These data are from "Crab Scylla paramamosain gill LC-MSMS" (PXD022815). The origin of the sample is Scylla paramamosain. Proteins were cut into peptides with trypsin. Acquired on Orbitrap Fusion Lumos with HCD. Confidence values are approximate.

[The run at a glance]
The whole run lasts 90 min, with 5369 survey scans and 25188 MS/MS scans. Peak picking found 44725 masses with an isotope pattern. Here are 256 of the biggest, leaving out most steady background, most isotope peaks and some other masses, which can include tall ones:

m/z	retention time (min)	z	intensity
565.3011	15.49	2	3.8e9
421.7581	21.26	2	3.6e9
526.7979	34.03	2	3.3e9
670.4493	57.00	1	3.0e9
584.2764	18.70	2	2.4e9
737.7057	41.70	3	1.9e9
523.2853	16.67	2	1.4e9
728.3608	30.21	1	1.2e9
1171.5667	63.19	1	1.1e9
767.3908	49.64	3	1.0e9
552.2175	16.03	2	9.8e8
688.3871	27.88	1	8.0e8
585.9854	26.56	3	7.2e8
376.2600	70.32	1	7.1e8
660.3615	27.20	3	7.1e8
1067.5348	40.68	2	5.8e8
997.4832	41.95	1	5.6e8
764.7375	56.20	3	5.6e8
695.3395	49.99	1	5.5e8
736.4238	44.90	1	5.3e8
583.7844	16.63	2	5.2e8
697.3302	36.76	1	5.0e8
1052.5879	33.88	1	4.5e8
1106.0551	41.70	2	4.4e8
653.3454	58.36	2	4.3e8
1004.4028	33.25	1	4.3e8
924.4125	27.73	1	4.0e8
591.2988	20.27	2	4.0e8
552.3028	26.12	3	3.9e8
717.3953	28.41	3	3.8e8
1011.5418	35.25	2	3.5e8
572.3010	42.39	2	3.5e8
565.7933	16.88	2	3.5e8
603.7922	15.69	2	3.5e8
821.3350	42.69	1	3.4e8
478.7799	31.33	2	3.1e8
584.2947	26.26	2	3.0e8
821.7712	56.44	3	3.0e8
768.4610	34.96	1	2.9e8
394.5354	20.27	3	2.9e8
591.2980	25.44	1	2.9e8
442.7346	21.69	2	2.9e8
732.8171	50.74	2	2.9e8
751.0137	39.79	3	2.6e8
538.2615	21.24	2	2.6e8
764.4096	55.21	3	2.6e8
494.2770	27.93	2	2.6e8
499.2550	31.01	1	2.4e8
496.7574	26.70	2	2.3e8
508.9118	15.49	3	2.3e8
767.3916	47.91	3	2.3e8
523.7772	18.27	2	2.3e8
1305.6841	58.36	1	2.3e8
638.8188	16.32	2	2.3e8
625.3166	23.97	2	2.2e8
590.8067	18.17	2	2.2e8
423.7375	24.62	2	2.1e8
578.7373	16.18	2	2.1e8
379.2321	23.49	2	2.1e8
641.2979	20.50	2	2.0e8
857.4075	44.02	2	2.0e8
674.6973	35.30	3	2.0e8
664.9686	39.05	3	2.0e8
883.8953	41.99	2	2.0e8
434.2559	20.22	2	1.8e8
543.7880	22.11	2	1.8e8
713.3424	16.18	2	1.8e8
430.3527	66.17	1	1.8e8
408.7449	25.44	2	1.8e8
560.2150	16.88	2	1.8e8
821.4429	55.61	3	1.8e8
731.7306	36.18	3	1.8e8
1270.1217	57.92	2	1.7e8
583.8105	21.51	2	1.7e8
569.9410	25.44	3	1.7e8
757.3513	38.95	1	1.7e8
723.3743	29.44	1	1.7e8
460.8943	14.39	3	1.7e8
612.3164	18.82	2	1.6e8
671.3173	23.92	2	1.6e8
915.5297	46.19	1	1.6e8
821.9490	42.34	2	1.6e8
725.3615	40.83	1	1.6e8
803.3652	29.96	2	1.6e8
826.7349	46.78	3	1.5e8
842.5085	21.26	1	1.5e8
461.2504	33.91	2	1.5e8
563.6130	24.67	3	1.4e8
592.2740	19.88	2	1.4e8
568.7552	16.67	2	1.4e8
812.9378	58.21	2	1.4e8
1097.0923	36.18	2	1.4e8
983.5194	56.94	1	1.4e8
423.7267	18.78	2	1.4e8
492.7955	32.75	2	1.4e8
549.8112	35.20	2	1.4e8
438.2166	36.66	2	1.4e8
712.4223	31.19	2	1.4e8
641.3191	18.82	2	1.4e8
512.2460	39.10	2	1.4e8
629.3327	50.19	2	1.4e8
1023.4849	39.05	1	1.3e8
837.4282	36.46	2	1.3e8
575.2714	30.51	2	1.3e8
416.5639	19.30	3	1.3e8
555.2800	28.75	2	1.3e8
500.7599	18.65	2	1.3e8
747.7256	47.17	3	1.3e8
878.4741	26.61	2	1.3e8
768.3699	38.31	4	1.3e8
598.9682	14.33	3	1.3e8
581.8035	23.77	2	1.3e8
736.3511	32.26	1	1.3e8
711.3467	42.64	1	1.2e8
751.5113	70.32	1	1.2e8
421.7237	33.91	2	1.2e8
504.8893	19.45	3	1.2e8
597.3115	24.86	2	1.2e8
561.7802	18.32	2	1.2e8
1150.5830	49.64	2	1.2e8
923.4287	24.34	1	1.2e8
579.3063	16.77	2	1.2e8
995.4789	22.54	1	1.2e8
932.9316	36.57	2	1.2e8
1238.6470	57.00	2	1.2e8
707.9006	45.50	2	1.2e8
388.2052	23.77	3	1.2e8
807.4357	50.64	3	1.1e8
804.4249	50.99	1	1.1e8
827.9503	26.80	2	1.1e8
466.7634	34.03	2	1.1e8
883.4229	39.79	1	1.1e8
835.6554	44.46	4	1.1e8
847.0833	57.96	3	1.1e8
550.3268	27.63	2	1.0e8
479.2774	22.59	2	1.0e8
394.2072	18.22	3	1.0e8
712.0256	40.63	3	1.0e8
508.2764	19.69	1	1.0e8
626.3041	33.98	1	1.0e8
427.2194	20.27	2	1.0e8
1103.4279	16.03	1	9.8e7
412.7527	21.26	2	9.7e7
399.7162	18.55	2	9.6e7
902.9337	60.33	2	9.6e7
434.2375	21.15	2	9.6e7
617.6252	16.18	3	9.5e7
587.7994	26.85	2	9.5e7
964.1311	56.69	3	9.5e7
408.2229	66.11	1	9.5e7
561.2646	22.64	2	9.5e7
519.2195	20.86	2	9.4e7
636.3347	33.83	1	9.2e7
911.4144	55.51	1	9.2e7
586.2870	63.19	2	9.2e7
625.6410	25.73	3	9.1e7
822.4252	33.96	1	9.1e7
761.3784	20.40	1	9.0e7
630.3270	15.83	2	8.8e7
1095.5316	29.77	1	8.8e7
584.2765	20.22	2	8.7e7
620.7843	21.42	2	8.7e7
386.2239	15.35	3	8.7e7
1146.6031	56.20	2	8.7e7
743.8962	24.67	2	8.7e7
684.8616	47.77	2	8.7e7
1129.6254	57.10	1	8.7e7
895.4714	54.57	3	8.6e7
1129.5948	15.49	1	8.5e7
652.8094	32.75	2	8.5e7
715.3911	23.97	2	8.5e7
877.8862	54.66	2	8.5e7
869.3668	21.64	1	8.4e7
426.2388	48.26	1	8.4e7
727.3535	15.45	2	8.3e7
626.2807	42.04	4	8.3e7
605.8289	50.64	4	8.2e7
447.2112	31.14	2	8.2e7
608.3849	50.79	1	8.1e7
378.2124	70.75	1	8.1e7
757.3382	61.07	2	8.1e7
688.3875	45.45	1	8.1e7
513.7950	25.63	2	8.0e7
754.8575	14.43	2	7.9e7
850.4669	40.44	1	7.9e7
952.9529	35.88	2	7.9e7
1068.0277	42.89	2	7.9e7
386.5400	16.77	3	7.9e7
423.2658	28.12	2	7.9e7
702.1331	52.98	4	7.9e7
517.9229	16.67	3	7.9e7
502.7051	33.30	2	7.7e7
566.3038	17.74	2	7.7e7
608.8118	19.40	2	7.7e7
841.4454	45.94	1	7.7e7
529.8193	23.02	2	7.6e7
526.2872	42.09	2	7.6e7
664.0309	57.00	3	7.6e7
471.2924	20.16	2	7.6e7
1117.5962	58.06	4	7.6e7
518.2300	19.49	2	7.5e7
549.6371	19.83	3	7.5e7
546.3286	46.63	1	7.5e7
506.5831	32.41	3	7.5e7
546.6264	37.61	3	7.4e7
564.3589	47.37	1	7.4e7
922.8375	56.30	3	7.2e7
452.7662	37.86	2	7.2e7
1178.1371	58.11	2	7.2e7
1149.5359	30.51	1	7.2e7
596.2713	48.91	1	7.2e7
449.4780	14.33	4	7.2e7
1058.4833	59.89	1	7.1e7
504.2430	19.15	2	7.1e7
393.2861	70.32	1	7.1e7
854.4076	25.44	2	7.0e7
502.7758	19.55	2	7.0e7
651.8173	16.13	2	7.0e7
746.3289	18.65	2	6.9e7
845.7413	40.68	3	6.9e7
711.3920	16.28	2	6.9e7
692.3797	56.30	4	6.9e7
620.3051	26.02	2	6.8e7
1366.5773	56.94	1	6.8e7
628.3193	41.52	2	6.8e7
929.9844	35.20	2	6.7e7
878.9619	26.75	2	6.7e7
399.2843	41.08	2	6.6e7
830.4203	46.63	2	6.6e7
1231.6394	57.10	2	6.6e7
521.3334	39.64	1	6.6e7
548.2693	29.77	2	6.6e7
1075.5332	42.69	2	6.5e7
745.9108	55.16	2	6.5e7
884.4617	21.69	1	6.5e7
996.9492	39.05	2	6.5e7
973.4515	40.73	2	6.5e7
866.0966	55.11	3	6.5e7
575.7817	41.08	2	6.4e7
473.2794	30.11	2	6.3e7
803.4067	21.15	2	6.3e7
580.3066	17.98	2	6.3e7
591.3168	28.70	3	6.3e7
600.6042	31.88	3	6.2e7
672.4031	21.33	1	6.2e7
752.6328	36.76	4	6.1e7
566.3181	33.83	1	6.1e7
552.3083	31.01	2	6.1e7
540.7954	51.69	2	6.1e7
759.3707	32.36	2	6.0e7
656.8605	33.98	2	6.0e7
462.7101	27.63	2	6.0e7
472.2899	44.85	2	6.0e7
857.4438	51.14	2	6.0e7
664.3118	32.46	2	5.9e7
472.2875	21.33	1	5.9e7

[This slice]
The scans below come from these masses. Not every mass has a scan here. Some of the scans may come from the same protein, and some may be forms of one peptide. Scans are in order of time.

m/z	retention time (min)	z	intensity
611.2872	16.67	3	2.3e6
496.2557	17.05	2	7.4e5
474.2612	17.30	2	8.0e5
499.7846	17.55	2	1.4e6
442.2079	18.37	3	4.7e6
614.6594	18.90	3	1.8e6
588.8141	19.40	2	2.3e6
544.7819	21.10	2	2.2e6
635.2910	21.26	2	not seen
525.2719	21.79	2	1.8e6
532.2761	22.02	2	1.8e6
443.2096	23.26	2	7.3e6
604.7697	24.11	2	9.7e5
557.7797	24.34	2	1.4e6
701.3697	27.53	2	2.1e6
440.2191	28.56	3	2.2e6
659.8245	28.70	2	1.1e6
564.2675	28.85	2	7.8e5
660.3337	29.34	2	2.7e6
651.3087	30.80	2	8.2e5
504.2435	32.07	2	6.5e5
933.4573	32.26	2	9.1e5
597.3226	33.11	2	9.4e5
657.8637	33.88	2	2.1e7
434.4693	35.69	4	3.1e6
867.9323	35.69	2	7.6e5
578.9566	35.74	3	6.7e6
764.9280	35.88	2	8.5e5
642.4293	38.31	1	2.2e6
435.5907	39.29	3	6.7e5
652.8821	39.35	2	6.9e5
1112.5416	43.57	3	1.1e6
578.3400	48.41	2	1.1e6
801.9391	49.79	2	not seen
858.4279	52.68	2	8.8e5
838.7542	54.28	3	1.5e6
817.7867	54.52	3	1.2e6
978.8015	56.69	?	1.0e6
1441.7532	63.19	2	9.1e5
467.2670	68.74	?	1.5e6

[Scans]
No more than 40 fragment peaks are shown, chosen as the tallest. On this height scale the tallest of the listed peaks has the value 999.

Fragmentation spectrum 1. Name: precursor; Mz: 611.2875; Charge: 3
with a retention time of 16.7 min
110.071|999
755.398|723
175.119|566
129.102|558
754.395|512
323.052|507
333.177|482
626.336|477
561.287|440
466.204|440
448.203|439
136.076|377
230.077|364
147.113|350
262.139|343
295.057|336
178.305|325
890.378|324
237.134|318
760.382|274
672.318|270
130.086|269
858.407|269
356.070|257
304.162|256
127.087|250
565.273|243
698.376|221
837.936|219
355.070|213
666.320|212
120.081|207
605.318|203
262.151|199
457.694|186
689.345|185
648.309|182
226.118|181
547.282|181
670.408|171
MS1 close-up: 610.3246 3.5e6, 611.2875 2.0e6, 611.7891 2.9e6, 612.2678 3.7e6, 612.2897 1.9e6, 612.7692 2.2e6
Putative peptide: NDVHVTM[Oxidation]TGTAQLDADK (confidence 99%)
Source protein: Discoidal lipoprotein and beta-glucan binding protein (A0A7T1ND56)
Matched peaks: imm. H (110.071), y1-H2O (129.102), y1-NH3 (130.086), y1 (147.113), b2 (230.077), internal-VH (237.134), y2 (262.139), y3 (333.177), y4 (448.203), b4 (466.204), y5 (561.287), b5 (565.273), b6-H2O (648.309), b6 (666.320), y6-NH3 (672.318), y6 (689.345), y7 (760.382)

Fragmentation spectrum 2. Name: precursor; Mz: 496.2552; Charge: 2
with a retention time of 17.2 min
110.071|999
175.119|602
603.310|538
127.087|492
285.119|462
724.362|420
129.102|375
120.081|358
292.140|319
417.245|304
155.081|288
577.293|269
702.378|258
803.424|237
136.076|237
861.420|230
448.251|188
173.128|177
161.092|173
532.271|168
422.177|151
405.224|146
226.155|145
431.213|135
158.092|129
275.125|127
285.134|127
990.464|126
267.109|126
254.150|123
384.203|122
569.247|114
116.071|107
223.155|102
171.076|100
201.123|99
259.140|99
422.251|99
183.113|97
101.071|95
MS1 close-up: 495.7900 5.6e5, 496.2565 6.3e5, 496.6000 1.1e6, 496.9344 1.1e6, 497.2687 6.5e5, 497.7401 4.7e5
Putative peptide: TSTVADLER (confidence 99%)
Source protein: Discoidal lipoprotein and beta-glucan binding protein (A0A7T1ND56)
Matched peaks: y1-NH3 (158.092), a2 (161.092), b2-H2O (171.076), y1 (175.119), y3 (417.245), y4 (532.271), y5 (603.310), y6 (702.378), y7 (803.424)

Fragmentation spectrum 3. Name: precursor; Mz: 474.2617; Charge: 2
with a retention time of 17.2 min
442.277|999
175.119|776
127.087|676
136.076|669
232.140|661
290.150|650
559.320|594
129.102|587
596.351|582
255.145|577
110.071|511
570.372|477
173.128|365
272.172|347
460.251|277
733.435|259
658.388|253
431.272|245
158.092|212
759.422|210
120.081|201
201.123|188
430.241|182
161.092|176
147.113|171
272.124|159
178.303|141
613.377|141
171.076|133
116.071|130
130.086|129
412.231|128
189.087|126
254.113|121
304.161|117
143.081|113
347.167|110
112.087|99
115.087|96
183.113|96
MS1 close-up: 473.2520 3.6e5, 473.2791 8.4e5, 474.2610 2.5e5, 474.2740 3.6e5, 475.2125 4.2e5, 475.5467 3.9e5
Putative peptide: TSTVVLDGR (confidence 99%)
Source protein: Discoidal lipoprotein and beta-glucan binding protein (A0A7T1ND56)
Matched peaks: imm. R-NH3 (112.087), y1-NH3 (158.092), a2 (161.092), b2-H2O (171.076), y1 (175.119), b2 (189.087), y2 (232.140), b3-H2O (272.124), y3 (347.167), y4 (460.251), y5 (559.320), y6 (658.388)

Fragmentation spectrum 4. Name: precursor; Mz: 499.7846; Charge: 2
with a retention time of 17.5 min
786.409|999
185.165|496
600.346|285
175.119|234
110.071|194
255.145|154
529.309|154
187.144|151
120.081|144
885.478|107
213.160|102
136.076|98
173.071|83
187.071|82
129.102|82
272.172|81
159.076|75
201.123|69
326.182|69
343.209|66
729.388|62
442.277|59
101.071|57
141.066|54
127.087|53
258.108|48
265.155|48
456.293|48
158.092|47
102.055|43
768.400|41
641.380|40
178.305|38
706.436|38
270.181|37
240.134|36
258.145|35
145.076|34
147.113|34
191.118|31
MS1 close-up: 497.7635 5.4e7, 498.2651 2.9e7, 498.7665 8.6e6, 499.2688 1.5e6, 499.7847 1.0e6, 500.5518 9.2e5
Putative peptide: LVGEASVAPR (confidence 99%)
Source protein: Discoidal lipoprotein and beta-glucan binding protein (A0A7T1ND56)
Matched peaks: imm. E (102.055), internal-AS-H2O (141.066), y1-NH3 (158.092), internal-AS (159.076), y1 (175.119), a2 (185.165), internal-GE (187.071), b2 (213.160), internal-ASV-H2O (240.134), y2-NH3 (255.145), internal-GEA (258.108), internal-ASV (258.145), y5²⁺ (265.155), b3 (270.181), y2 (272.172), y3-NH3 (326.182), y3 (343.209), y4 (442.277), y5 (529.309), y6 (600.346), y7 (729.388), y8-H2O (768.400), y8 (786.409), y9 (885.478)

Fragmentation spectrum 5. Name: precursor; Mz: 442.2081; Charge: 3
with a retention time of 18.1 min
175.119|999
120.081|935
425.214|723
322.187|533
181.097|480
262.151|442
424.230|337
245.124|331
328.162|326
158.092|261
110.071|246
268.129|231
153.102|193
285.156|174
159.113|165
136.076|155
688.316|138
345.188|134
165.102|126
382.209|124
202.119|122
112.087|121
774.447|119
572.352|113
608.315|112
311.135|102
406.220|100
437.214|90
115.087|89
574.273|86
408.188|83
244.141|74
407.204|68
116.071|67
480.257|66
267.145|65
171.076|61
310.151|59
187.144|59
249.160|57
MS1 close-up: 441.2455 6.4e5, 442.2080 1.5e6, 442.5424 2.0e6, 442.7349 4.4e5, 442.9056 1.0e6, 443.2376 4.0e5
Putative peptide: FQM[Oxidation]TLNHDFR (confidence 99%)
Source protein: Discoidal lipoprotein and beta-glucan binding protein (A0A7T1ND56)
Matched peaks: imm. H (110.071), imm. R-NH3 (112.087), imm. F (120.081), y1-NH3 (158.092), y1 (175.119), y2 (322.187), y3 (437.214), y4 (574.273), y5 (688.316)

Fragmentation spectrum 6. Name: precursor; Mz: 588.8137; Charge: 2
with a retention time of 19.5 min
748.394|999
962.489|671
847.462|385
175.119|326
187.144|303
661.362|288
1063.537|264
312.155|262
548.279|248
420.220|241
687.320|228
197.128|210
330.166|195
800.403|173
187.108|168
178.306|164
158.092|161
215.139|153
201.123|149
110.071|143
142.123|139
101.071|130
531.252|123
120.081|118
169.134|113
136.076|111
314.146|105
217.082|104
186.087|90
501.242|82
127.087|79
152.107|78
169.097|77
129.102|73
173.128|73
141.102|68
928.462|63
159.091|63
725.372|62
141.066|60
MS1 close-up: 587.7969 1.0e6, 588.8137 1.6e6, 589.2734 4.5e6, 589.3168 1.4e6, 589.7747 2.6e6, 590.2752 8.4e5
Putative peptide: LTDVSLQGSTR (confidence 99%)
Source protein: Discoidal lipoprotein and beta-glucan binding protein (A0A7T1ND56)
Matched peaks: imm. Q (101.071), y1-NH3 (158.092), internal-VS-H2O (169.097), internal-SL-CO (173.128), y1 (175.119), internal-QG (186.087), internal-VS (187.108), a2 (187.144), b2-H2O (197.128), internal-SL (201.123), b2 (215.139), internal-TD (217.082), b3-H2O (312.155), b3 (330.166), y4 (420.220), y5-NH3 (531.252), y5 (548.279), y6 (661.362), y7 (748.394), y8 (847.462), y9 (962.489), y10 (1063.537)

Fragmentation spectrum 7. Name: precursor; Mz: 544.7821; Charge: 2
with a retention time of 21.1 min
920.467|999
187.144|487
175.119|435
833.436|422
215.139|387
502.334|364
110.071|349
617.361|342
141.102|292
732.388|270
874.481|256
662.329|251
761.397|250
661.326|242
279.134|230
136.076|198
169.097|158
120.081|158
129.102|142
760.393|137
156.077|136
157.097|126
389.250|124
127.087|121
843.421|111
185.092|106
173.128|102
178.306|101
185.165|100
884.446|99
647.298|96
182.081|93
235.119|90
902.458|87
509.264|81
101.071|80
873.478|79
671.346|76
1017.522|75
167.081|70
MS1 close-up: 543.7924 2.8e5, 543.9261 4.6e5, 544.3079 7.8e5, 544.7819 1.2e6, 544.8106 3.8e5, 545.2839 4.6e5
Putative peptide: APSTDDITIR (confidence 99%)
Source protein: Discoidal lipoprotein and beta-glucan binding protein (A0A7T1ND56)
Matched peaks: a2 (141.102), internal-PS-CO (157.097), internal-PS-H2O (167.081), b2 (169.097), y1 (175.119), internal-PS (185.092), internal-IT-CO (187.144), internal-IT (215.139), y3 (389.250), y4 (502.334), y9²⁺ (509.264), y5 (617.361), y6 (732.388), y7 (833.436), y8-H2O (902.458), y8 (920.467), y9 (1017.522)

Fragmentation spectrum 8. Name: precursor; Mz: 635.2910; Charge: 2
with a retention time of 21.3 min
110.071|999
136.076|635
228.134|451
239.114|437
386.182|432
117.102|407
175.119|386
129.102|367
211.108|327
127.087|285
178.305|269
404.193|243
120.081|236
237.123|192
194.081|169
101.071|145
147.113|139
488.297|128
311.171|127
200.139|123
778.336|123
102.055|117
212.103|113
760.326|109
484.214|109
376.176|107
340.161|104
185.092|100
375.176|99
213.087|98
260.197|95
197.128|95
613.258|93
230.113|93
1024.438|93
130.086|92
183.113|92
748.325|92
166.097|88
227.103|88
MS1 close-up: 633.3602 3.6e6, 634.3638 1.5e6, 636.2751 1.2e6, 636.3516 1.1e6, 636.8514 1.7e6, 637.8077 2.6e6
Putative peptide: no reliable match

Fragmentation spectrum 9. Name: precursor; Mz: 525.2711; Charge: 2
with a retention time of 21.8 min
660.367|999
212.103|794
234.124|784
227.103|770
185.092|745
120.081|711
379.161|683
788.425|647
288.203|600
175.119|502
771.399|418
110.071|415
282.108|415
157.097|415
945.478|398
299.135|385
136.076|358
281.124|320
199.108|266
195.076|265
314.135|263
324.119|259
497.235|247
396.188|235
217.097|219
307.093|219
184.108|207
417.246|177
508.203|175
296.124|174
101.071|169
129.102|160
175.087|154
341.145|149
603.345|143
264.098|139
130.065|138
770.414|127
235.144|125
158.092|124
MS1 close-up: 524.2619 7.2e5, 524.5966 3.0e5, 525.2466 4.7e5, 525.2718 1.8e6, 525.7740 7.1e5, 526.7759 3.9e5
Putative peptide: NFQGSVELR (confidence 99%)
Source protein: Discoidal lipoprotein and beta-glucan binding protein (A0A7T1ND56)
Matched peaks: imm. Q (101.071), imm. F (120.081), y1-NH3 (158.092), y1 (175.119), a2 (234.124), y2 (288.203), y3 (417.246), y5 (603.345), y6 (660.367), y7-H2O (770.414), y7-NH3 (771.399), y7 (788.425)

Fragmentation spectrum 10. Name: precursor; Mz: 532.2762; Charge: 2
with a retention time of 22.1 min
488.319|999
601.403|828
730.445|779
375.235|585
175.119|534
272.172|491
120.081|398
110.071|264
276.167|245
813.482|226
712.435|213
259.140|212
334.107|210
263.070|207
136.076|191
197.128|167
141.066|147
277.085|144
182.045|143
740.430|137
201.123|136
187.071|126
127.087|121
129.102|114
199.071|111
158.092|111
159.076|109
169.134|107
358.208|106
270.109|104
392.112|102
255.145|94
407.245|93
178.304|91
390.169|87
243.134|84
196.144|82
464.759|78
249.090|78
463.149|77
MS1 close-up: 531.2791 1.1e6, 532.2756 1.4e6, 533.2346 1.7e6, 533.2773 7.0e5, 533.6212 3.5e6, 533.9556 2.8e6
Putative peptide: ADM[Oxidation]ELIVTR (confidence 99%)
Source protein: Discoidal lipoprotein and beta-glucan binding protein (A0A7T1ND56)
Matched peaks: y1-NH3 (158.092), a2 (159.076), y1 (175.119), b2 (187.071), internal-VT (201.123), internal-EL (243.134), internal-M[Oxidation]E-CO (249.090), y2-NH3 (259.140), internal-DM[Oxidation] (263.070), b3-CH4SO (270.109), y2 (276.167), internal-M[Oxidation]E (277.085), b3 (334.107), y3-NH3 (358.208), y3 (375.235), internal-M[Oxidation]EL (390.169), internal-DM[Oxidation]E (392.112), b4 (463.149), y4 (488.319), y5 (601.403), y6-H2O (712.435), y6 (730.445), y7-CH4SO (813.482)

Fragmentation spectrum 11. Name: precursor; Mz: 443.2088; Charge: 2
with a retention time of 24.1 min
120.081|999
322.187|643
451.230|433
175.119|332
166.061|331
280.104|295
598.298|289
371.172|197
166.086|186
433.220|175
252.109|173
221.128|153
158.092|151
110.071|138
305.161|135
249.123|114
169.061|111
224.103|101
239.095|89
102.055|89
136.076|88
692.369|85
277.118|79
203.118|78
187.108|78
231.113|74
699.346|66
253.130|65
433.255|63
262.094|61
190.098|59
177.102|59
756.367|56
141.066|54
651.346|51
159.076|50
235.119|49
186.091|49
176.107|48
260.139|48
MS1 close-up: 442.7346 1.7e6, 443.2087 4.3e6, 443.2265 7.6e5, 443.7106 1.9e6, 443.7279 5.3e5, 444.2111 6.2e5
Putative peptide: EGTFEFR (confidence 99%)
Source protein: Discoidal lipoprotein and beta-glucan binding protein (A0A7T1ND56)
Matched peaks: a1 (102.055), imm. F (120.081), y1-NH3 (158.092), a2 (159.076), b2-H2O (169.061), y1 (175.119), internal-TF-CO (221.128), internal-TF-H2O (231.113), internal-TF (249.123), internal-FE (277.118), y2-NH3 (305.161), y2 (322.187), y3-H2O (433.220), y3 (451.230), y4 (598.298), y5 (699.346), y6 (756.367)

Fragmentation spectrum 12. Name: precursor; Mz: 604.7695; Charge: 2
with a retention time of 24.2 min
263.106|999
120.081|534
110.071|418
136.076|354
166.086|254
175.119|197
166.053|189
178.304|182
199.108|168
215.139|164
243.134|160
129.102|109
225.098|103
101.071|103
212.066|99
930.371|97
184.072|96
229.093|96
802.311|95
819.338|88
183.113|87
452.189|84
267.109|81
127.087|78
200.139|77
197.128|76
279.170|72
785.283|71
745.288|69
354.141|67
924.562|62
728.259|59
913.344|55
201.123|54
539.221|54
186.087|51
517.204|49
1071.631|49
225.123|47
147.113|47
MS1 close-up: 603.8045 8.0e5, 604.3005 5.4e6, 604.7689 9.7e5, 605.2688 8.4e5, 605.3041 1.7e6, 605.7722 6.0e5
Putative peptide: NNYSHEGQLF (confidence 99%)
Source protein: Discoidal lipoprotein and beta-glucan binding protein (A0A7T1ND56)
Matched peaks: imm. Q (101.071), imm. H (110.071), imm. F (120.081), imm. Y (136.076), y1 (166.086), b2-NH3 (212.066), b2 (229.093), y2 (279.170), internal-SHE (354.141), internal-HEGQ (452.189), internal-YSHE (517.204), b6-NH3 (728.259), b6 (745.288), b7-NH3 (785.283), b7 (802.311), b8-NH3 (913.344), b8 (930.371)

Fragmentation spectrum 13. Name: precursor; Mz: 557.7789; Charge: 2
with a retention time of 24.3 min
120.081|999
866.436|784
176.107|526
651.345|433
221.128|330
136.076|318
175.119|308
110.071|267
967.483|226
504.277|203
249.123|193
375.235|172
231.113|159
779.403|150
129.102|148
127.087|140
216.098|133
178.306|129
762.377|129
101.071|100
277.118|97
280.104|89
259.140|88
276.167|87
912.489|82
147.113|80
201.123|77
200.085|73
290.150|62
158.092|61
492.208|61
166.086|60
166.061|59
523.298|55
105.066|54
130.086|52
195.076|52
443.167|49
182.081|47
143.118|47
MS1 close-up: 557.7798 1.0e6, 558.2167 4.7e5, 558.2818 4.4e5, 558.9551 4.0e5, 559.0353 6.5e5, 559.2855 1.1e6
Putative peptide: FTSQFEVTR (confidence 99%)
Source protein: Discoidal lipoprotein and beta-glucan binding protein (A0A7T1ND56)
Matched peaks: imm. Q (101.071), imm. F (120.081), y1-NH3 (158.092), y1 (175.119), internal-VT (201.123), internal-SQ (216.098), a2 (221.128), b2-H2O (231.113), b2 (249.123), y2-NH3 (259.140), y2 (276.167), internal-FE (277.118), y3 (375.235), internal-SQFE (492.208), y4 (504.277), y5 (651.345), y6-NH3 (762.377), y6 (779.403), y7 (866.436), y8 (967.483)

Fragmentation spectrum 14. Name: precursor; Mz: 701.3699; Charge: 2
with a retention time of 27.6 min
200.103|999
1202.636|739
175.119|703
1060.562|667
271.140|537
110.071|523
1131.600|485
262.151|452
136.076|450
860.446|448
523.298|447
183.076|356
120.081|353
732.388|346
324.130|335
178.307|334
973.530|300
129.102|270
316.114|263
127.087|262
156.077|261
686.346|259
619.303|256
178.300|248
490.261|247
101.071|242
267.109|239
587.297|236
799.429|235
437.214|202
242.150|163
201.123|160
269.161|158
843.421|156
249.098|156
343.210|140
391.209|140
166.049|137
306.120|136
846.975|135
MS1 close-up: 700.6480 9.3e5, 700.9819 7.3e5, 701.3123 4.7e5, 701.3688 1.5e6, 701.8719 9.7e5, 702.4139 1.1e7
Putative peptide: AQAASLQLEVESR (confidence 99%)
Source protein: Discoidal lipoprotein and beta-glucan binding protein (A0A7T1ND56)
Matched peaks: imm. Q (101.071), y1 (175.119), b2-NH3 (183.076), b2 (200.103), internal-SL (201.123), internal-LQ (242.150), y2 (262.151), b3 (271.140), y4 (490.261), y5 (619.303), y6 (732.388), y7-NH3 (843.421), y7 (860.446), y8 (973.530), y9 (1060.562), y10 (1131.600), y11 (1202.636)

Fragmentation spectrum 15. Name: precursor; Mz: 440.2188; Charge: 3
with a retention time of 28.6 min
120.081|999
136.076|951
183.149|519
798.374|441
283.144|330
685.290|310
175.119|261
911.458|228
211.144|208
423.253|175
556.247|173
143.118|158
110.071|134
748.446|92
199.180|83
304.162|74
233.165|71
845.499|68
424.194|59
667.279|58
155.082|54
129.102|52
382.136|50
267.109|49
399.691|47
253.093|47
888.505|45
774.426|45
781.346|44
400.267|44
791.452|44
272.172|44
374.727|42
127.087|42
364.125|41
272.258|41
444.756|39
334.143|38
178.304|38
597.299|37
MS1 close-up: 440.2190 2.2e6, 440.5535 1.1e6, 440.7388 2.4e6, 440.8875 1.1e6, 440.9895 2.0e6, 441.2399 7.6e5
Putative peptide: FYPLLEDHER (confidence 99%)
Source protein: 3-beta hydroxysteroid dehydrogenase/isomerase domain-containing protein (O3P69_000563, A0AAW0UWJ0)
Matched peaks: imm. H (110.071), imm. F (120.081), imm. Y (136.076), y1 (175.119), internal-PL-CO (183.149), internal-PL (211.144), internal-DH (253.093), internal-HE (267.109), a2 (283.144), y2 (304.162), y5-H2O²⁺ (334.143), internal-EDH-H2O (364.125), internal-EDH (382.136), y6²⁺ (399.691), y3-NH3 (424.194), y4 (556.247), y5-H2O (667.279), y5 (685.290), y6-NH3 (781.346), y6 (798.374), y7 (911.458)

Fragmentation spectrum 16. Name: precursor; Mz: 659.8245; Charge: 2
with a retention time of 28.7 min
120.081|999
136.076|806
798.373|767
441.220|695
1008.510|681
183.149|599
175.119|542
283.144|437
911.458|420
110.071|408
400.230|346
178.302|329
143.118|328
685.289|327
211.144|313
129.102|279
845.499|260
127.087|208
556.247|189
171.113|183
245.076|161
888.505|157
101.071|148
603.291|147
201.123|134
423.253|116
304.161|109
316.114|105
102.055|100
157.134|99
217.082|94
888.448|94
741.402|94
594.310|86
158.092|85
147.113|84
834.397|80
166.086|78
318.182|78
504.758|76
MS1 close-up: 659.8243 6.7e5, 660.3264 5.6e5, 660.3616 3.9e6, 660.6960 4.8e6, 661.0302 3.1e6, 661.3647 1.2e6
The same neutral mass as scan 15, at another charge and at about the same time. The peaks in common include scan 15's y1, y2, y4, y5, y6 and y7.
Putative peptide: FYPLLEDHER (confidence 99%)
Source protein: 3-beta hydroxysteroid dehydrogenase/isomerase domain-containing protein (O3P69_000563, A0AAW0UWJ0)
Matched peaks: imm. E (102.055), imm. H (110.071), imm. F (120.081), imm. Y (136.076), y1-NH3 (158.092), y1 (175.119), internal-PL-CO (183.149), internal-PL (211.144), internal-ED-CO (217.082), internal-ED (245.076), a2 (283.144), y2 (304.161), y3 (441.220), y8²⁺ (504.758), y4 (556.247), y5 (685.289), y6 (798.373), y7 (911.458), y8 (1008.510)

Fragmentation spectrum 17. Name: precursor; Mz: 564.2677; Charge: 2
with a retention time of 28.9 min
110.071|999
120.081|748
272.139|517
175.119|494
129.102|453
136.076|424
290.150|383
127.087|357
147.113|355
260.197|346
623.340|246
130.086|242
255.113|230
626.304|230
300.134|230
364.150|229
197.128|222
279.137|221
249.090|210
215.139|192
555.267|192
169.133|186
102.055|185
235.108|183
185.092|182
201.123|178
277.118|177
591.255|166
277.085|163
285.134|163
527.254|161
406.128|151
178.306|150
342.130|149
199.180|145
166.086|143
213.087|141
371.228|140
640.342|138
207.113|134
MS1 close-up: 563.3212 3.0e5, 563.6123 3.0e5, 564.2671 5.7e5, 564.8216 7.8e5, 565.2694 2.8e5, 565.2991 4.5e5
Putative peptide: M[Oxidation]EEVSFEIK (confidence 99%)
Source protein: Discoidal lipoprotein and beta-glucan binding protein (A0A7T1ND56)
Matched peaks: imm. E (102.055), imm. F (120.081), y1-H2O (129.102), y1-NH3 (130.086), y1 (147.113), b2-CH4SO (213.087), a2 (249.090), y2 (260.197), b2 (277.085), b3-CH4SO (342.130), internal-SFE (364.150), y3-H2O (371.228), b3 (406.128), precursor-H2O²⁺ (555.267), y5 (623.340)

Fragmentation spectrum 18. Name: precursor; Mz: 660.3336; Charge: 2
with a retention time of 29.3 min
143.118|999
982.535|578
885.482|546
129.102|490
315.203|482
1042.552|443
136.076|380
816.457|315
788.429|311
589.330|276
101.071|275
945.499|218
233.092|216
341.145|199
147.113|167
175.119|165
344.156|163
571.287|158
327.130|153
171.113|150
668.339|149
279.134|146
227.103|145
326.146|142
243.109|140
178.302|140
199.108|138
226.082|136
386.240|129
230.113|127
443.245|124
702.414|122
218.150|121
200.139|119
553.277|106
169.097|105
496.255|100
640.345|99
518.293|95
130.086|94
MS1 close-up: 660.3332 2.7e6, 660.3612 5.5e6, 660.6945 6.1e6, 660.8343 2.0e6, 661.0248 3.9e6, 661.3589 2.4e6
Putative peptide: YNPENIATLER (confidence 99%)
Source protein: Eukaryotic translation initiation factor 3 subunit K (O3P69_001834, A0AAW0UZL5)
Matched peaks: imm. Y (136.076), y1 (175.119), internal-NPE (341.145), y4 (518.293), y5 (589.330), y6 (702.414), y7 (816.457), y8 (945.499), y9 (1042.552)

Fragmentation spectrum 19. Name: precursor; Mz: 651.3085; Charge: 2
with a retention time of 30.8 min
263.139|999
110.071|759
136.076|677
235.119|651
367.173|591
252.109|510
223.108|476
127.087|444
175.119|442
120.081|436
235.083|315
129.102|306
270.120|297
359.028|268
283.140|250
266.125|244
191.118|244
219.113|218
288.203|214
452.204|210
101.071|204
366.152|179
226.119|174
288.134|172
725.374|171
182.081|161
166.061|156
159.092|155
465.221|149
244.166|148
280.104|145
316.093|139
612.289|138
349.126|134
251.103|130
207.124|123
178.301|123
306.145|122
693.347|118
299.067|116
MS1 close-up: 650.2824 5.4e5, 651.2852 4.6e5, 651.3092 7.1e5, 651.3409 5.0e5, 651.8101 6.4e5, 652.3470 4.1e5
Putative peptide: WQHQLQAM[Oxidation]PF (confidence 30%)
Source protein: Discoidal lipoprotein and beta-glucan binding protein (A0A7T1ND56), if the peptide is right
Matched peaks: imm. Q (101.071), imm. H (110.071), imm. F (120.081), imm. W (159.092), y2 (263.139), b3 (452.204), b5 (693.347)

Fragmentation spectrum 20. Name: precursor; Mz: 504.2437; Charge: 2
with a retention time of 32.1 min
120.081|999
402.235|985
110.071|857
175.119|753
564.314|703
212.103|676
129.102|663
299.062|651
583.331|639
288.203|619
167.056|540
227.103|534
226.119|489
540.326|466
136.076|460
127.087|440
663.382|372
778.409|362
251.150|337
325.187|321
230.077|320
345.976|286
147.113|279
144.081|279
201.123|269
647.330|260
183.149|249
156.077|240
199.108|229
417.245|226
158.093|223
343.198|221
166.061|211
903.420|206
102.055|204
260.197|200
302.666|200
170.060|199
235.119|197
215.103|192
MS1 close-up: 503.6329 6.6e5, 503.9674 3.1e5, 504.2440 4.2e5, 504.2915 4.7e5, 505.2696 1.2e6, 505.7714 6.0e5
Putative peptide: NDDVFELR (confidence 99%)
Source protein: Discoidal lipoprotein and beta-glucan binding protein (A0A7T1ND56)
Matched peaks: imm. E (102.055), imm. F (120.081), y1-NH3 (158.093), y1 (175.119), b2 (230.077), y2 (288.203), y3 (417.245), y4 (564.314), y5 (663.382), y6 (778.409)

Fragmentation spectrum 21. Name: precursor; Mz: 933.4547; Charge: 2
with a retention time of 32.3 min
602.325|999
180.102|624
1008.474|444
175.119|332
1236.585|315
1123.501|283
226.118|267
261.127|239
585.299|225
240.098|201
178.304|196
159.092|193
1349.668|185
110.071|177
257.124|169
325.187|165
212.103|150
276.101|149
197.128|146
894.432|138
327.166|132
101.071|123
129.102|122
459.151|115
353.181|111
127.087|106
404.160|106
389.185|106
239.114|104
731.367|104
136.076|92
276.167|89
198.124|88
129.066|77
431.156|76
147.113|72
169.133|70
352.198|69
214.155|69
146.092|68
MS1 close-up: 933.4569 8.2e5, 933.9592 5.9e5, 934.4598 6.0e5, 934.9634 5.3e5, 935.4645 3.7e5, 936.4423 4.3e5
Putative peptide: LM[Oxidation]QQLLDNYEPQTTR (confidence 99%)
Source protein: EndoU domain-containing protein (O3P69_015383, A0AAW0T6K4)
Matched peaks: imm. Q (101.071), imm. Y (136.076), y1 (175.119), b2-CH4SO (197.128), internal-PQ-CO (198.124), internal-PQ (226.118), internal-QQ (257.124), b2 (261.127), internal-M[Oxidation]Q (276.101), y2 (276.167), b3-CH4SO (325.187), internal-PQT (327.166), b3 (389.185), internal-M[Oxidation]QQ (404.160), y5-NH3 (585.299), y5 (602.325), y6 (731.367), y7 (894.432), y8 (1008.474), y9 (1123.501), y10 (1236.585), y11 (1349.668)

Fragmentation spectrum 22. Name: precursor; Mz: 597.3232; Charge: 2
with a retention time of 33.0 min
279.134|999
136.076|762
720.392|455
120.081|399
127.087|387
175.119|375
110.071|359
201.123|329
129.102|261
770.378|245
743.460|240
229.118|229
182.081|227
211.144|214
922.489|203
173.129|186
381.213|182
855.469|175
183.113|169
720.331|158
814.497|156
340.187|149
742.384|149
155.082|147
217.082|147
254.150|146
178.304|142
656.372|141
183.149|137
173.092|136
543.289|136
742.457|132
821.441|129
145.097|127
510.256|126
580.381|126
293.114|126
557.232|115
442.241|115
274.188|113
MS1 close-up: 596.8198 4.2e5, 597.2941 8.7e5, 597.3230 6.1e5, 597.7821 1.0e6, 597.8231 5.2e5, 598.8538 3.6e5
Putative peptide: ATVTTPLESFK (confidence 99%)
Source protein: Discoidal lipoprotein and beta-glucan binding protein (A0A7T1ND56)
Matched peaks: imm. F (120.081), y1-H2O (129.102), a2 (145.097), b2-H2O (155.082), b2 (173.092), b3-H2O (254.150), internal-PLE (340.187), y3 (381.213), y4 (510.256), y6 (720.392), y7 (821.441), y8 (922.489)

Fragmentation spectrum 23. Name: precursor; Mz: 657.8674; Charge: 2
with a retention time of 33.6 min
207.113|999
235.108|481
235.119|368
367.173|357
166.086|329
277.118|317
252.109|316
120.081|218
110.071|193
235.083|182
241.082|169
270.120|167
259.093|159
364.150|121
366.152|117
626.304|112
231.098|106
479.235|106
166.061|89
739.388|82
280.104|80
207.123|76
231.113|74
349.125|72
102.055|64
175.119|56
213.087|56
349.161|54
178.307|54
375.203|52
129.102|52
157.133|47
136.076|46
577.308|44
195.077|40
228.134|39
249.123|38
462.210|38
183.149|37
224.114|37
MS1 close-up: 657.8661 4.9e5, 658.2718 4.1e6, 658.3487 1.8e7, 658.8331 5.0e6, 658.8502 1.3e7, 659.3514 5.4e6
Putative peptide: LAGDLQESLAVAK (confidence 55%)
Source protein: Discoidal lipoprotein and beta-glucan binding protein (A0A7T1ND56), if the peptide is right
Matched peaks: imm. E (102.055), y1-H2O (129.102), a2 (157.133)

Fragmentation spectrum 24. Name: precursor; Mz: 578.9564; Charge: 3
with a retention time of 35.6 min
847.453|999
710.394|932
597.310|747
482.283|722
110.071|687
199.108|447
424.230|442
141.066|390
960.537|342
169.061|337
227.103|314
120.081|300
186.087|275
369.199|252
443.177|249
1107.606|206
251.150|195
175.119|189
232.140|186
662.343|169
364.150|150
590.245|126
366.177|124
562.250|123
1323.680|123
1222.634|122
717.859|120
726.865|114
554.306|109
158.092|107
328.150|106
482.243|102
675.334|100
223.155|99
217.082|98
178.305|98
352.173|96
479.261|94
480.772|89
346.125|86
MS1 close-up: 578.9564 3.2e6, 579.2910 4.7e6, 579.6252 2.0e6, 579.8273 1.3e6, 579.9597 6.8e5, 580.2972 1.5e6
Putative peptide: ANPETDFLHLDIHGR (confidence 99%)
Source protein: Discoidal lipoprotein and beta-glucan binding protein (A0A7T1ND56)
Matched peaks: imm. H (110.071), imm. F (120.081), a2 (158.092), b2-NH3 (169.061), y1 (175.119), b2 (186.087), internal-PE-CO (199.108), internal-TD (217.082), internal-LH-CO (223.155), internal-PE (227.103), y2 (232.140), internal-LH (251.150), internal-PET (328.150), internal-ETD (346.125), y3-NH3 (352.173), internal-TDF (364.150), internal-HLD (366.177), y3 (369.199), y7²⁺ (424.230), internal-PETD (443.177), internal-LHLD (479.261), y8²⁺ (480.772), y4 (482.283), y9²⁺ (554.306), internal-PETDF (590.245), y5 (597.310), y11²⁺ (662.343), y6 (710.394), y12-H2O²⁺ (717.859), y12²⁺ (726.865), y7 (847.453), y8 (960.537), y9 (1107.606), y10 (1222.634), y11 (1323.680)

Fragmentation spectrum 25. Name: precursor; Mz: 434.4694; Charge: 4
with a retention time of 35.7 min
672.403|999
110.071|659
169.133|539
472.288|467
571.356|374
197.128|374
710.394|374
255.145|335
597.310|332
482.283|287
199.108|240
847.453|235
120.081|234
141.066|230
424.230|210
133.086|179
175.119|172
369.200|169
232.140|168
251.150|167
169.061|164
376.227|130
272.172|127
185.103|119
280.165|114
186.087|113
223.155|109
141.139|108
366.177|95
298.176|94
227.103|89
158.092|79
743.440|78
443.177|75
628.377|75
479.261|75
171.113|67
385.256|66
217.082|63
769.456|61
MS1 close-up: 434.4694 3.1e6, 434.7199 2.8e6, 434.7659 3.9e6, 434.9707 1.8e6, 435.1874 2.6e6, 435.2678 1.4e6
Same neutral mass as scan 24, in a different charge state and at about the same time. The peaks in common include that scan's y1, y2, y3, y4, y5, y6, y7 and y7²⁺.
Putative peptide: ANPETDFLHLDIHGR (confidence 99%)
Source protein: Discoidal lipoprotein and beta-glucan binding protein (A0A7T1ND56)
Matched peaks: imm. H (110.071), imm. F (120.081), a2 (158.092), b2-NH3 (169.061), y1 (175.119), y3²⁺ (185.103), b2 (186.087), internal-PE-CO (199.108), internal-TD (217.082), internal-LH-CO (223.155), internal-PE (227.103), y2 (232.140), internal-LH (251.150), a3 (255.145), internal-HLD (366.177), y3 (369.200), y7²⁺ (424.230), internal-PETD (443.177), internal-LHLD (479.261), y4 (482.283), y5 (597.310), y6 (710.394), y7 (847.453)

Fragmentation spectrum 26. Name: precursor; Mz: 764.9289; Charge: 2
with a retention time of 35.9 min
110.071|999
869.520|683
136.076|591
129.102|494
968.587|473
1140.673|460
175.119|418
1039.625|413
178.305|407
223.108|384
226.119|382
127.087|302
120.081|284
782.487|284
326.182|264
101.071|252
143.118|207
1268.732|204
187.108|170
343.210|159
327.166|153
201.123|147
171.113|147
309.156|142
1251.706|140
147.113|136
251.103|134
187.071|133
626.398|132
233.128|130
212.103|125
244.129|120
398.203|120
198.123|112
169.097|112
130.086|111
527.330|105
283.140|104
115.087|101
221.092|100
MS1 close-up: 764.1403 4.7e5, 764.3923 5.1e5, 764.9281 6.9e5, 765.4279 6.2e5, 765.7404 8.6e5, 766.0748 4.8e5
Putative peptide: YPQTAVSGVVLAPAR (confidence 99%)
Source protein: MPN domain-containing protein (O3P69_016072, A0AAW0T8W6)
Matched peaks: imm. Q (101.071), imm. Y (136.076), internal-AV-CO (143.118), internal-AP (169.097), internal-AV (171.113), y1 (175.119), internal-VS (187.108), internal-PQ-CO (198.123), internal-PQ (226.119), a2 (233.128), internal-VSG (244.129), internal-PQT-H2O (309.156), y3-NH3 (326.182), internal-PQT (327.166), y3 (343.210), internal-PQTA (398.203), y5 (527.330), y6 (626.398), y8 (782.487), y9 (869.520), y10 (968.587), y11 (1039.625), y12 (1140.673), y13-NH3 (1251.706), y13 (1268.732)

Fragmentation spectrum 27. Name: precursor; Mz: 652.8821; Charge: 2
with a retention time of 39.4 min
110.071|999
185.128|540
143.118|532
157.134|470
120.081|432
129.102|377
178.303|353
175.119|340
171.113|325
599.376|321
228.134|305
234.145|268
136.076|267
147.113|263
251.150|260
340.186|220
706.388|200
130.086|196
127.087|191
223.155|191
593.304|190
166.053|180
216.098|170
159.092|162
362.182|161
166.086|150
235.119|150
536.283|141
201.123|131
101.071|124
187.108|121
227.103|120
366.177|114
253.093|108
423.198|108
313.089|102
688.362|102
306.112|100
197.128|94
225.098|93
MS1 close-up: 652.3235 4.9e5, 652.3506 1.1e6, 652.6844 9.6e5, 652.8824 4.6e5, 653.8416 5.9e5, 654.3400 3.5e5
Putative peptide: AVGIDHIPELIK (confidence 90%)
Source protein: Protein-L-isoaspartate(D-aspartate) O-methyltransferase (O3P69_009961, A0AAW0SNN8)
Matched peaks: imm. H (110.071), y1-H2O (129.102), y1-NH3 (130.086), a2 (143.118), y1 (147.113), b2 (171.113), b3 (228.134), internal-IPE (340.186), internal-IDH (366.177), internal-GIDH (423.198), b6 (593.304), y5 (599.376), b7 (706.388)

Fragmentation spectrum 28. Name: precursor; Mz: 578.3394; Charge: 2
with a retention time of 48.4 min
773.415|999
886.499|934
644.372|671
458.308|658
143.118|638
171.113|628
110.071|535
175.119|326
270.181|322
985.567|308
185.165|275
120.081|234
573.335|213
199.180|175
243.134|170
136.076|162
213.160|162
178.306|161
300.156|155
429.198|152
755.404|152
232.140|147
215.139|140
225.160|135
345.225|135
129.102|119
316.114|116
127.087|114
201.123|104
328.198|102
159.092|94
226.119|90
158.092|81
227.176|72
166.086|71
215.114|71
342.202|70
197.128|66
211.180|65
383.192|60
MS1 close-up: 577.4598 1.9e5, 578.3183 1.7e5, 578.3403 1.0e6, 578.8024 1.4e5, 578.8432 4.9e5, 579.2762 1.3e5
Putative peptide: GIVLEADILGR (confidence 99%)
Source protein: Discoidal lipoprotein and beta-glucan binding protein (A0A7T1ND56)
Matched peaks: a2 (143.118), y1-NH3 (158.092), b2 (171.113), y1 (175.119), internal-IV-CO (185.165), internal-IL-CO (199.180), internal-IV (213.160), y2-NH3 (215.114), internal-LE-CO (215.139), internal-IL (227.176), y2 (232.140), internal-LE (243.134), b3 (270.181), internal-ADI (300.156), internal-EAD (316.114), y3-NH3 (328.198), internal-VLE (342.202), y3 (345.225), internal-LEAD (429.198), y4 (458.308), y5 (573.335), y6 (644.372), y7-H2O (755.404), y7 (773.415), y8 (886.499), y9 (985.567)

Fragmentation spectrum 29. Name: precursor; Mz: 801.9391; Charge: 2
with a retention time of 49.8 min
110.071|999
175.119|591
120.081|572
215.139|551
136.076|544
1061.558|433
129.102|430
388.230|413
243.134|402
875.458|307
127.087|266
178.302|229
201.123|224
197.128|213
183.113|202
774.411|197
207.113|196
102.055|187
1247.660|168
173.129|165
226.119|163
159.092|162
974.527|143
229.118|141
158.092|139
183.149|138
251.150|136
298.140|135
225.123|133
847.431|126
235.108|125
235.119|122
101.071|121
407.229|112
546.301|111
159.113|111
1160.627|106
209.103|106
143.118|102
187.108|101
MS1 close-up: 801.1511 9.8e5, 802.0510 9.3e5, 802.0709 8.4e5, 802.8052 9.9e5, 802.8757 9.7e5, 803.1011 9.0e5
Putative peptide: ELLSVSVTGTLDAAAR (confidence 99%)
Source protein: Discoidal lipoprotein and beta-glucan binding protein (A0A7T1ND56)
Matched peaks: a1 (102.055), y1-NH3 (158.092), y1 (175.119), a2 (215.139), b2-H2O (225.123), b2 (243.134), y4 (388.230), y8 (774.411), y9 (875.458), y10 (974.527), y11 (1061.558), y12 (1160.627), y13 (1247.660)

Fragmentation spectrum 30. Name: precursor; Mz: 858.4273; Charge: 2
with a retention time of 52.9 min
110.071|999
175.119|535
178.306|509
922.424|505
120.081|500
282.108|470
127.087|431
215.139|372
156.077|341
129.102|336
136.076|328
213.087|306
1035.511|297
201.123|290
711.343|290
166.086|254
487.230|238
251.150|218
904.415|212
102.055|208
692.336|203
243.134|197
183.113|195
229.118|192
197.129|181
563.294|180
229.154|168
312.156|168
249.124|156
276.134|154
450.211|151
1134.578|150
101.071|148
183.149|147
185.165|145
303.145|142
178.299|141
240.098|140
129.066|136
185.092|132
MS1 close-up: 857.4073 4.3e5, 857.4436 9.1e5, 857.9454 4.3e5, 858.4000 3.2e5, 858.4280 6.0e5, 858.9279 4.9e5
Putative peptide: TPNHLETELVLDSTF (confidence 99%)
Source protein: Discoidal lipoprotein and beta-glucan binding protein (A0A7T1ND56)
Matched peaks: imm. E (102.055), imm. H (110.071), imm. F (120.081), y1 (166.086), y2-H2O (249.124), b4 (450.211), b5 (563.294), b6 (692.336), b8-H2O (904.415), b8 (922.424), b9 (1035.511), b10 (1134.578)

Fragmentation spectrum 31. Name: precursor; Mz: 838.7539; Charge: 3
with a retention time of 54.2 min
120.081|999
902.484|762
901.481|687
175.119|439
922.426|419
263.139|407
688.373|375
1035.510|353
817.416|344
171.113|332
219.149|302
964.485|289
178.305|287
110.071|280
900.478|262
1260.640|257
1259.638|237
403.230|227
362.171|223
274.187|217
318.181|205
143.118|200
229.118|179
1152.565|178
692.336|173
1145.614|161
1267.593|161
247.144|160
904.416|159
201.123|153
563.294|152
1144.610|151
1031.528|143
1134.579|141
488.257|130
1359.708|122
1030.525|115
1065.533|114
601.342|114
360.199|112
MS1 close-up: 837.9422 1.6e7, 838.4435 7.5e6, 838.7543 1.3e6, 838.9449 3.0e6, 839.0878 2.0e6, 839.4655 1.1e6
Against scan 30, the neutral mass is about 798.40 Da heavier. Recurring here: scan 30's b5, b6, b8, b9 and b10. Shifted by that mass: that scan's y1 to 964.485 (y8 here).
Putative peptide: TPNHLETELVLDSTFESLQNAR (confidence 99%)
Source protein: Discoidal lipoprotein and beta-glucan binding protein (A0A7T1ND56)
Matched peaks: imm. H (110.071), imm. F (120.081), a2 (171.113), y1 (175.119), internal-SL (201.123), internal-LD (229.118), y3 (360.199), y4 (488.257), b5 (563.294), y5 (601.342), y6 (688.373), b6 (692.336), y7 (817.416), b8-H2O (904.416), b8 (922.426), y8 (964.485), b9 (1035.510), y9 (1065.533), b10 (1134.579), y10 (1152.565), y11 (1267.593)

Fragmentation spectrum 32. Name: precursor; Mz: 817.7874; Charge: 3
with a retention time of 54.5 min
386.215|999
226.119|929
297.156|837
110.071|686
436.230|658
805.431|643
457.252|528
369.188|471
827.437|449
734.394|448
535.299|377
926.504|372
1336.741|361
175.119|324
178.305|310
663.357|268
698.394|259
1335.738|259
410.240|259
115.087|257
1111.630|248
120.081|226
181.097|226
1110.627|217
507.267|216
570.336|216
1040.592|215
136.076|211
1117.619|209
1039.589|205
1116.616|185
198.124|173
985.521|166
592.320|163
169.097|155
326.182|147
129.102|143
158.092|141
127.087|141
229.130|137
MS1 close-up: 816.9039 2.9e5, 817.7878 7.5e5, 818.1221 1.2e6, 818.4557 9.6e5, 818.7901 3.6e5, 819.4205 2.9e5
Putative peptide: NAIHVGAAAPTLPQALVEQLAPGGR (confidence 99%)
Source protein: Protein-L-isoaspartate(D-aspartate) O-methyltransferase (O3P69_009961, A0AAW0SNN8)
Matched peaks: imm. H (110.071), a2 (158.092), internal-AP (169.097), y1 (175.119), internal-PQ-CO (198.124), internal-PQ (226.119), y5²⁺ (229.130), internal-PQA (297.156), y4-NH3 (369.188), y4 (386.215), internal-LPQA (410.240), b4 (436.230), y5 (457.252), b5 (535.299), y6 (570.336), b6 (592.320), b7 (663.357), y7 (698.394), b8 (734.394), b9 (805.431), y8 (827.437), y9 (926.504), b11-H2O (985.521), y10 (1039.589), y10 M+1 (1040.592), y11 (1110.627), y11 M+1 (1111.630), b12 (1116.616), b12 M+1 (1117.619), y13 (1335.738), y13 M+1 (1336.741)

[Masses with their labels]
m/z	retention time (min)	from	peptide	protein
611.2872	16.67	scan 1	NDVHVTM[Oxidation]TGTAQLDADK	Discoidal lipoprotein and beta-glucan binding protein (A0A7T1ND56)
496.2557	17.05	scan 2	TSTVADLER	Discoidal lipoprotein and beta-glucan binding protein (A0A7T1ND56)
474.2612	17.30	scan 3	TSTVVLDGR	Discoidal lipoprotein and beta-glucan binding protein (A0A7T1ND56)
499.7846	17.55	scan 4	LVGEASVAPR	Discoidal lipoprotein and beta-glucan binding protein (A0A7T1ND56)
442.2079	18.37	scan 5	FQM[Oxidation]TLNHDFR	Discoidal lipoprotein and beta-glucan binding protein (A0A7T1ND56)
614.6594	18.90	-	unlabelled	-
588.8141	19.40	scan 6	LTDVSLQGSTR	Discoidal lipoprotein and beta-glucan binding protein (A0A7T1ND56)
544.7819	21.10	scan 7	APSTDDITIR	Discoidal lipoprotein and beta-glucan binding protein (A0A7T1ND56)
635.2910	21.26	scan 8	unlabelled	-
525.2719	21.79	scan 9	NFQGSVELR	Discoidal lipoprotein and beta-glucan binding protein (A0A7T1ND56)
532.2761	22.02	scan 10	ADM[Oxidation]ELIVTR	Discoidal lipoprotein and beta-glucan binding protein (A0A7T1ND56)
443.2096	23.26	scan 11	EGTFEFR	Discoidal lipoprotein and beta-glucan binding protein (A0A7T1ND56)
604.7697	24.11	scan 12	NNYSHEGQLF	Discoidal lipoprotein and beta-glucan binding protein (A0A7T1ND56)
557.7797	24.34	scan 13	FTSQFEVTR	Discoidal lipoprotein and beta-glucan binding protein (A0A7T1ND56)
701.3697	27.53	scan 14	AQAASLQLEVESR	Discoidal lipoprotein and beta-glucan binding protein (A0A7T1ND56)
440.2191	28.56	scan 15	FYPLLEDHER	3-beta hydroxysteroid dehydrogenase/isomerase domain-containing protein (A0AAW0UWJ0)
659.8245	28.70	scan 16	FYPLLEDHER	3-beta hydroxysteroid dehydrogenase/isomerase domain-containing protein (A0AAW0UWJ0)
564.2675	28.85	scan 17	M[Oxidation]EEVSFEIK	Discoidal lipoprotein and beta-glucan binding protein (A0A7T1ND56)
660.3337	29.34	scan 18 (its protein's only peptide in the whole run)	YNPENIATLER	Eukaryotic translation initiation factor 3 subunit K (A0AAW0UZL5) (rests on one peptide)
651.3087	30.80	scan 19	WQHQLQAM[Oxidation]PF (only a guess)	Discoidal lipoprotein and beta-glucan binding protein (A0A7T1ND56), if the peptide is right
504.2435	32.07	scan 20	NDDVFELR	Discoidal lipoprotein and beta-glucan binding protein (A0A7T1ND56)
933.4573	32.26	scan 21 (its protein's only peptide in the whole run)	LM[Oxidation]QQLLDNYEPQTTR	EndoU domain-containing protein (A0AAW0T6K4) (rests on one peptide)
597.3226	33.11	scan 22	ATVTTPLESFK	Discoidal lipoprotein and beta-glucan binding protein (A0A7T1ND56)
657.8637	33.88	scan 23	LAGDLQESLAVAK (uncertain)	Discoidal lipoprotein and beta-glucan binding protein (A0A7T1ND56), if the peptide is right
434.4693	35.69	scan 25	ANPETDFLHLDIHGR	Discoidal lipoprotein and beta-glucan binding protein (A0A7T1ND56)
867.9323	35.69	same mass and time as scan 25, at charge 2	ANPETDFLHLDIHGR	Discoidal lipoprotein and beta-glucan binding protein (A0A7T1ND56)
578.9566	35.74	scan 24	ANPETDFLHLDIHGR	Discoidal lipoprotein and beta-glucan binding protein (A0A7T1ND56)
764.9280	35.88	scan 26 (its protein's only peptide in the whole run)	YPQTAVSGVVLAPAR	MPN domain-containing protein (A0AAW0T8W6) (rests on one peptide)
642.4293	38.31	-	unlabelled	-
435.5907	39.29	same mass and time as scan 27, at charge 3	AVGIDHIPELIK	Protein-L-isoaspartate(D-aspartate) O-methyltransferase (A0AAW0SNN8)
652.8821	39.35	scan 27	AVGIDHIPELIK	Protein-L-isoaspartate(D-aspartate) O-methyltransferase (A0AAW0SNN8)
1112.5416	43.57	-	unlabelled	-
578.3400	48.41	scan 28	GIVLEADILGR	Discoidal lipoprotein and beta-glucan binding protein (A0A7T1ND56)
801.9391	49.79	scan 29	ELLSVSVTGTLDAAAR	Discoidal lipoprotein and beta-glucan binding protein (A0A7T1ND56)
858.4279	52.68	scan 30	TPNHLETELVLDSTF	Discoidal lipoprotein and beta-glucan binding protein (A0A7T1ND56)
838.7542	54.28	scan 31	TPNHLETELVLDSTFESLQNAR	Discoidal lipoprotein and beta-glucan binding protein (A0A7T1ND56)
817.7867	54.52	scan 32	NAIHVGAAAPTLPQALVEQLAPGGR	Protein-L-isoaspartate(D-aspartate) O-methyltransferase (A0AAW0SNN8)
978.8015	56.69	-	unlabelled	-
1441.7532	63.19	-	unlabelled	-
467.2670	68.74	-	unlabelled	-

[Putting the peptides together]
- Scans 1, 2, 3, 4, 5, 6, 7, 9, 10, 11, 12, 13, 14, 17, 20, 22, 24, 25, 28, 29, 30 and 31: 21 peptides of Discoidal lipoprotein and beta-glucan binding protein (A0A7T1ND56). These scans cover residues 85-95, 1479-1487, 1671-1679, 1740-1755, 1915-1924, 2088-2096, 2441-2453, 2582-2590, 2630-2637, 2847-2856, 3026-3034, 3237-3251, 3601-3610, 3698-3719, 3794-3802, 3842-3858, 3950-3956, 4131-4141 and 4666-4686 of its 4831 residues. Scans 19 and 23 may belong here too.
- Scans 27 and 32: 2 peptides of Protein-L-isoaspartate(D-aspartate) O-methyltransferase (O3P69_009961, A0AAW0SNN8). These scans cover residues 130-141 and 178-202 of its 288 residues.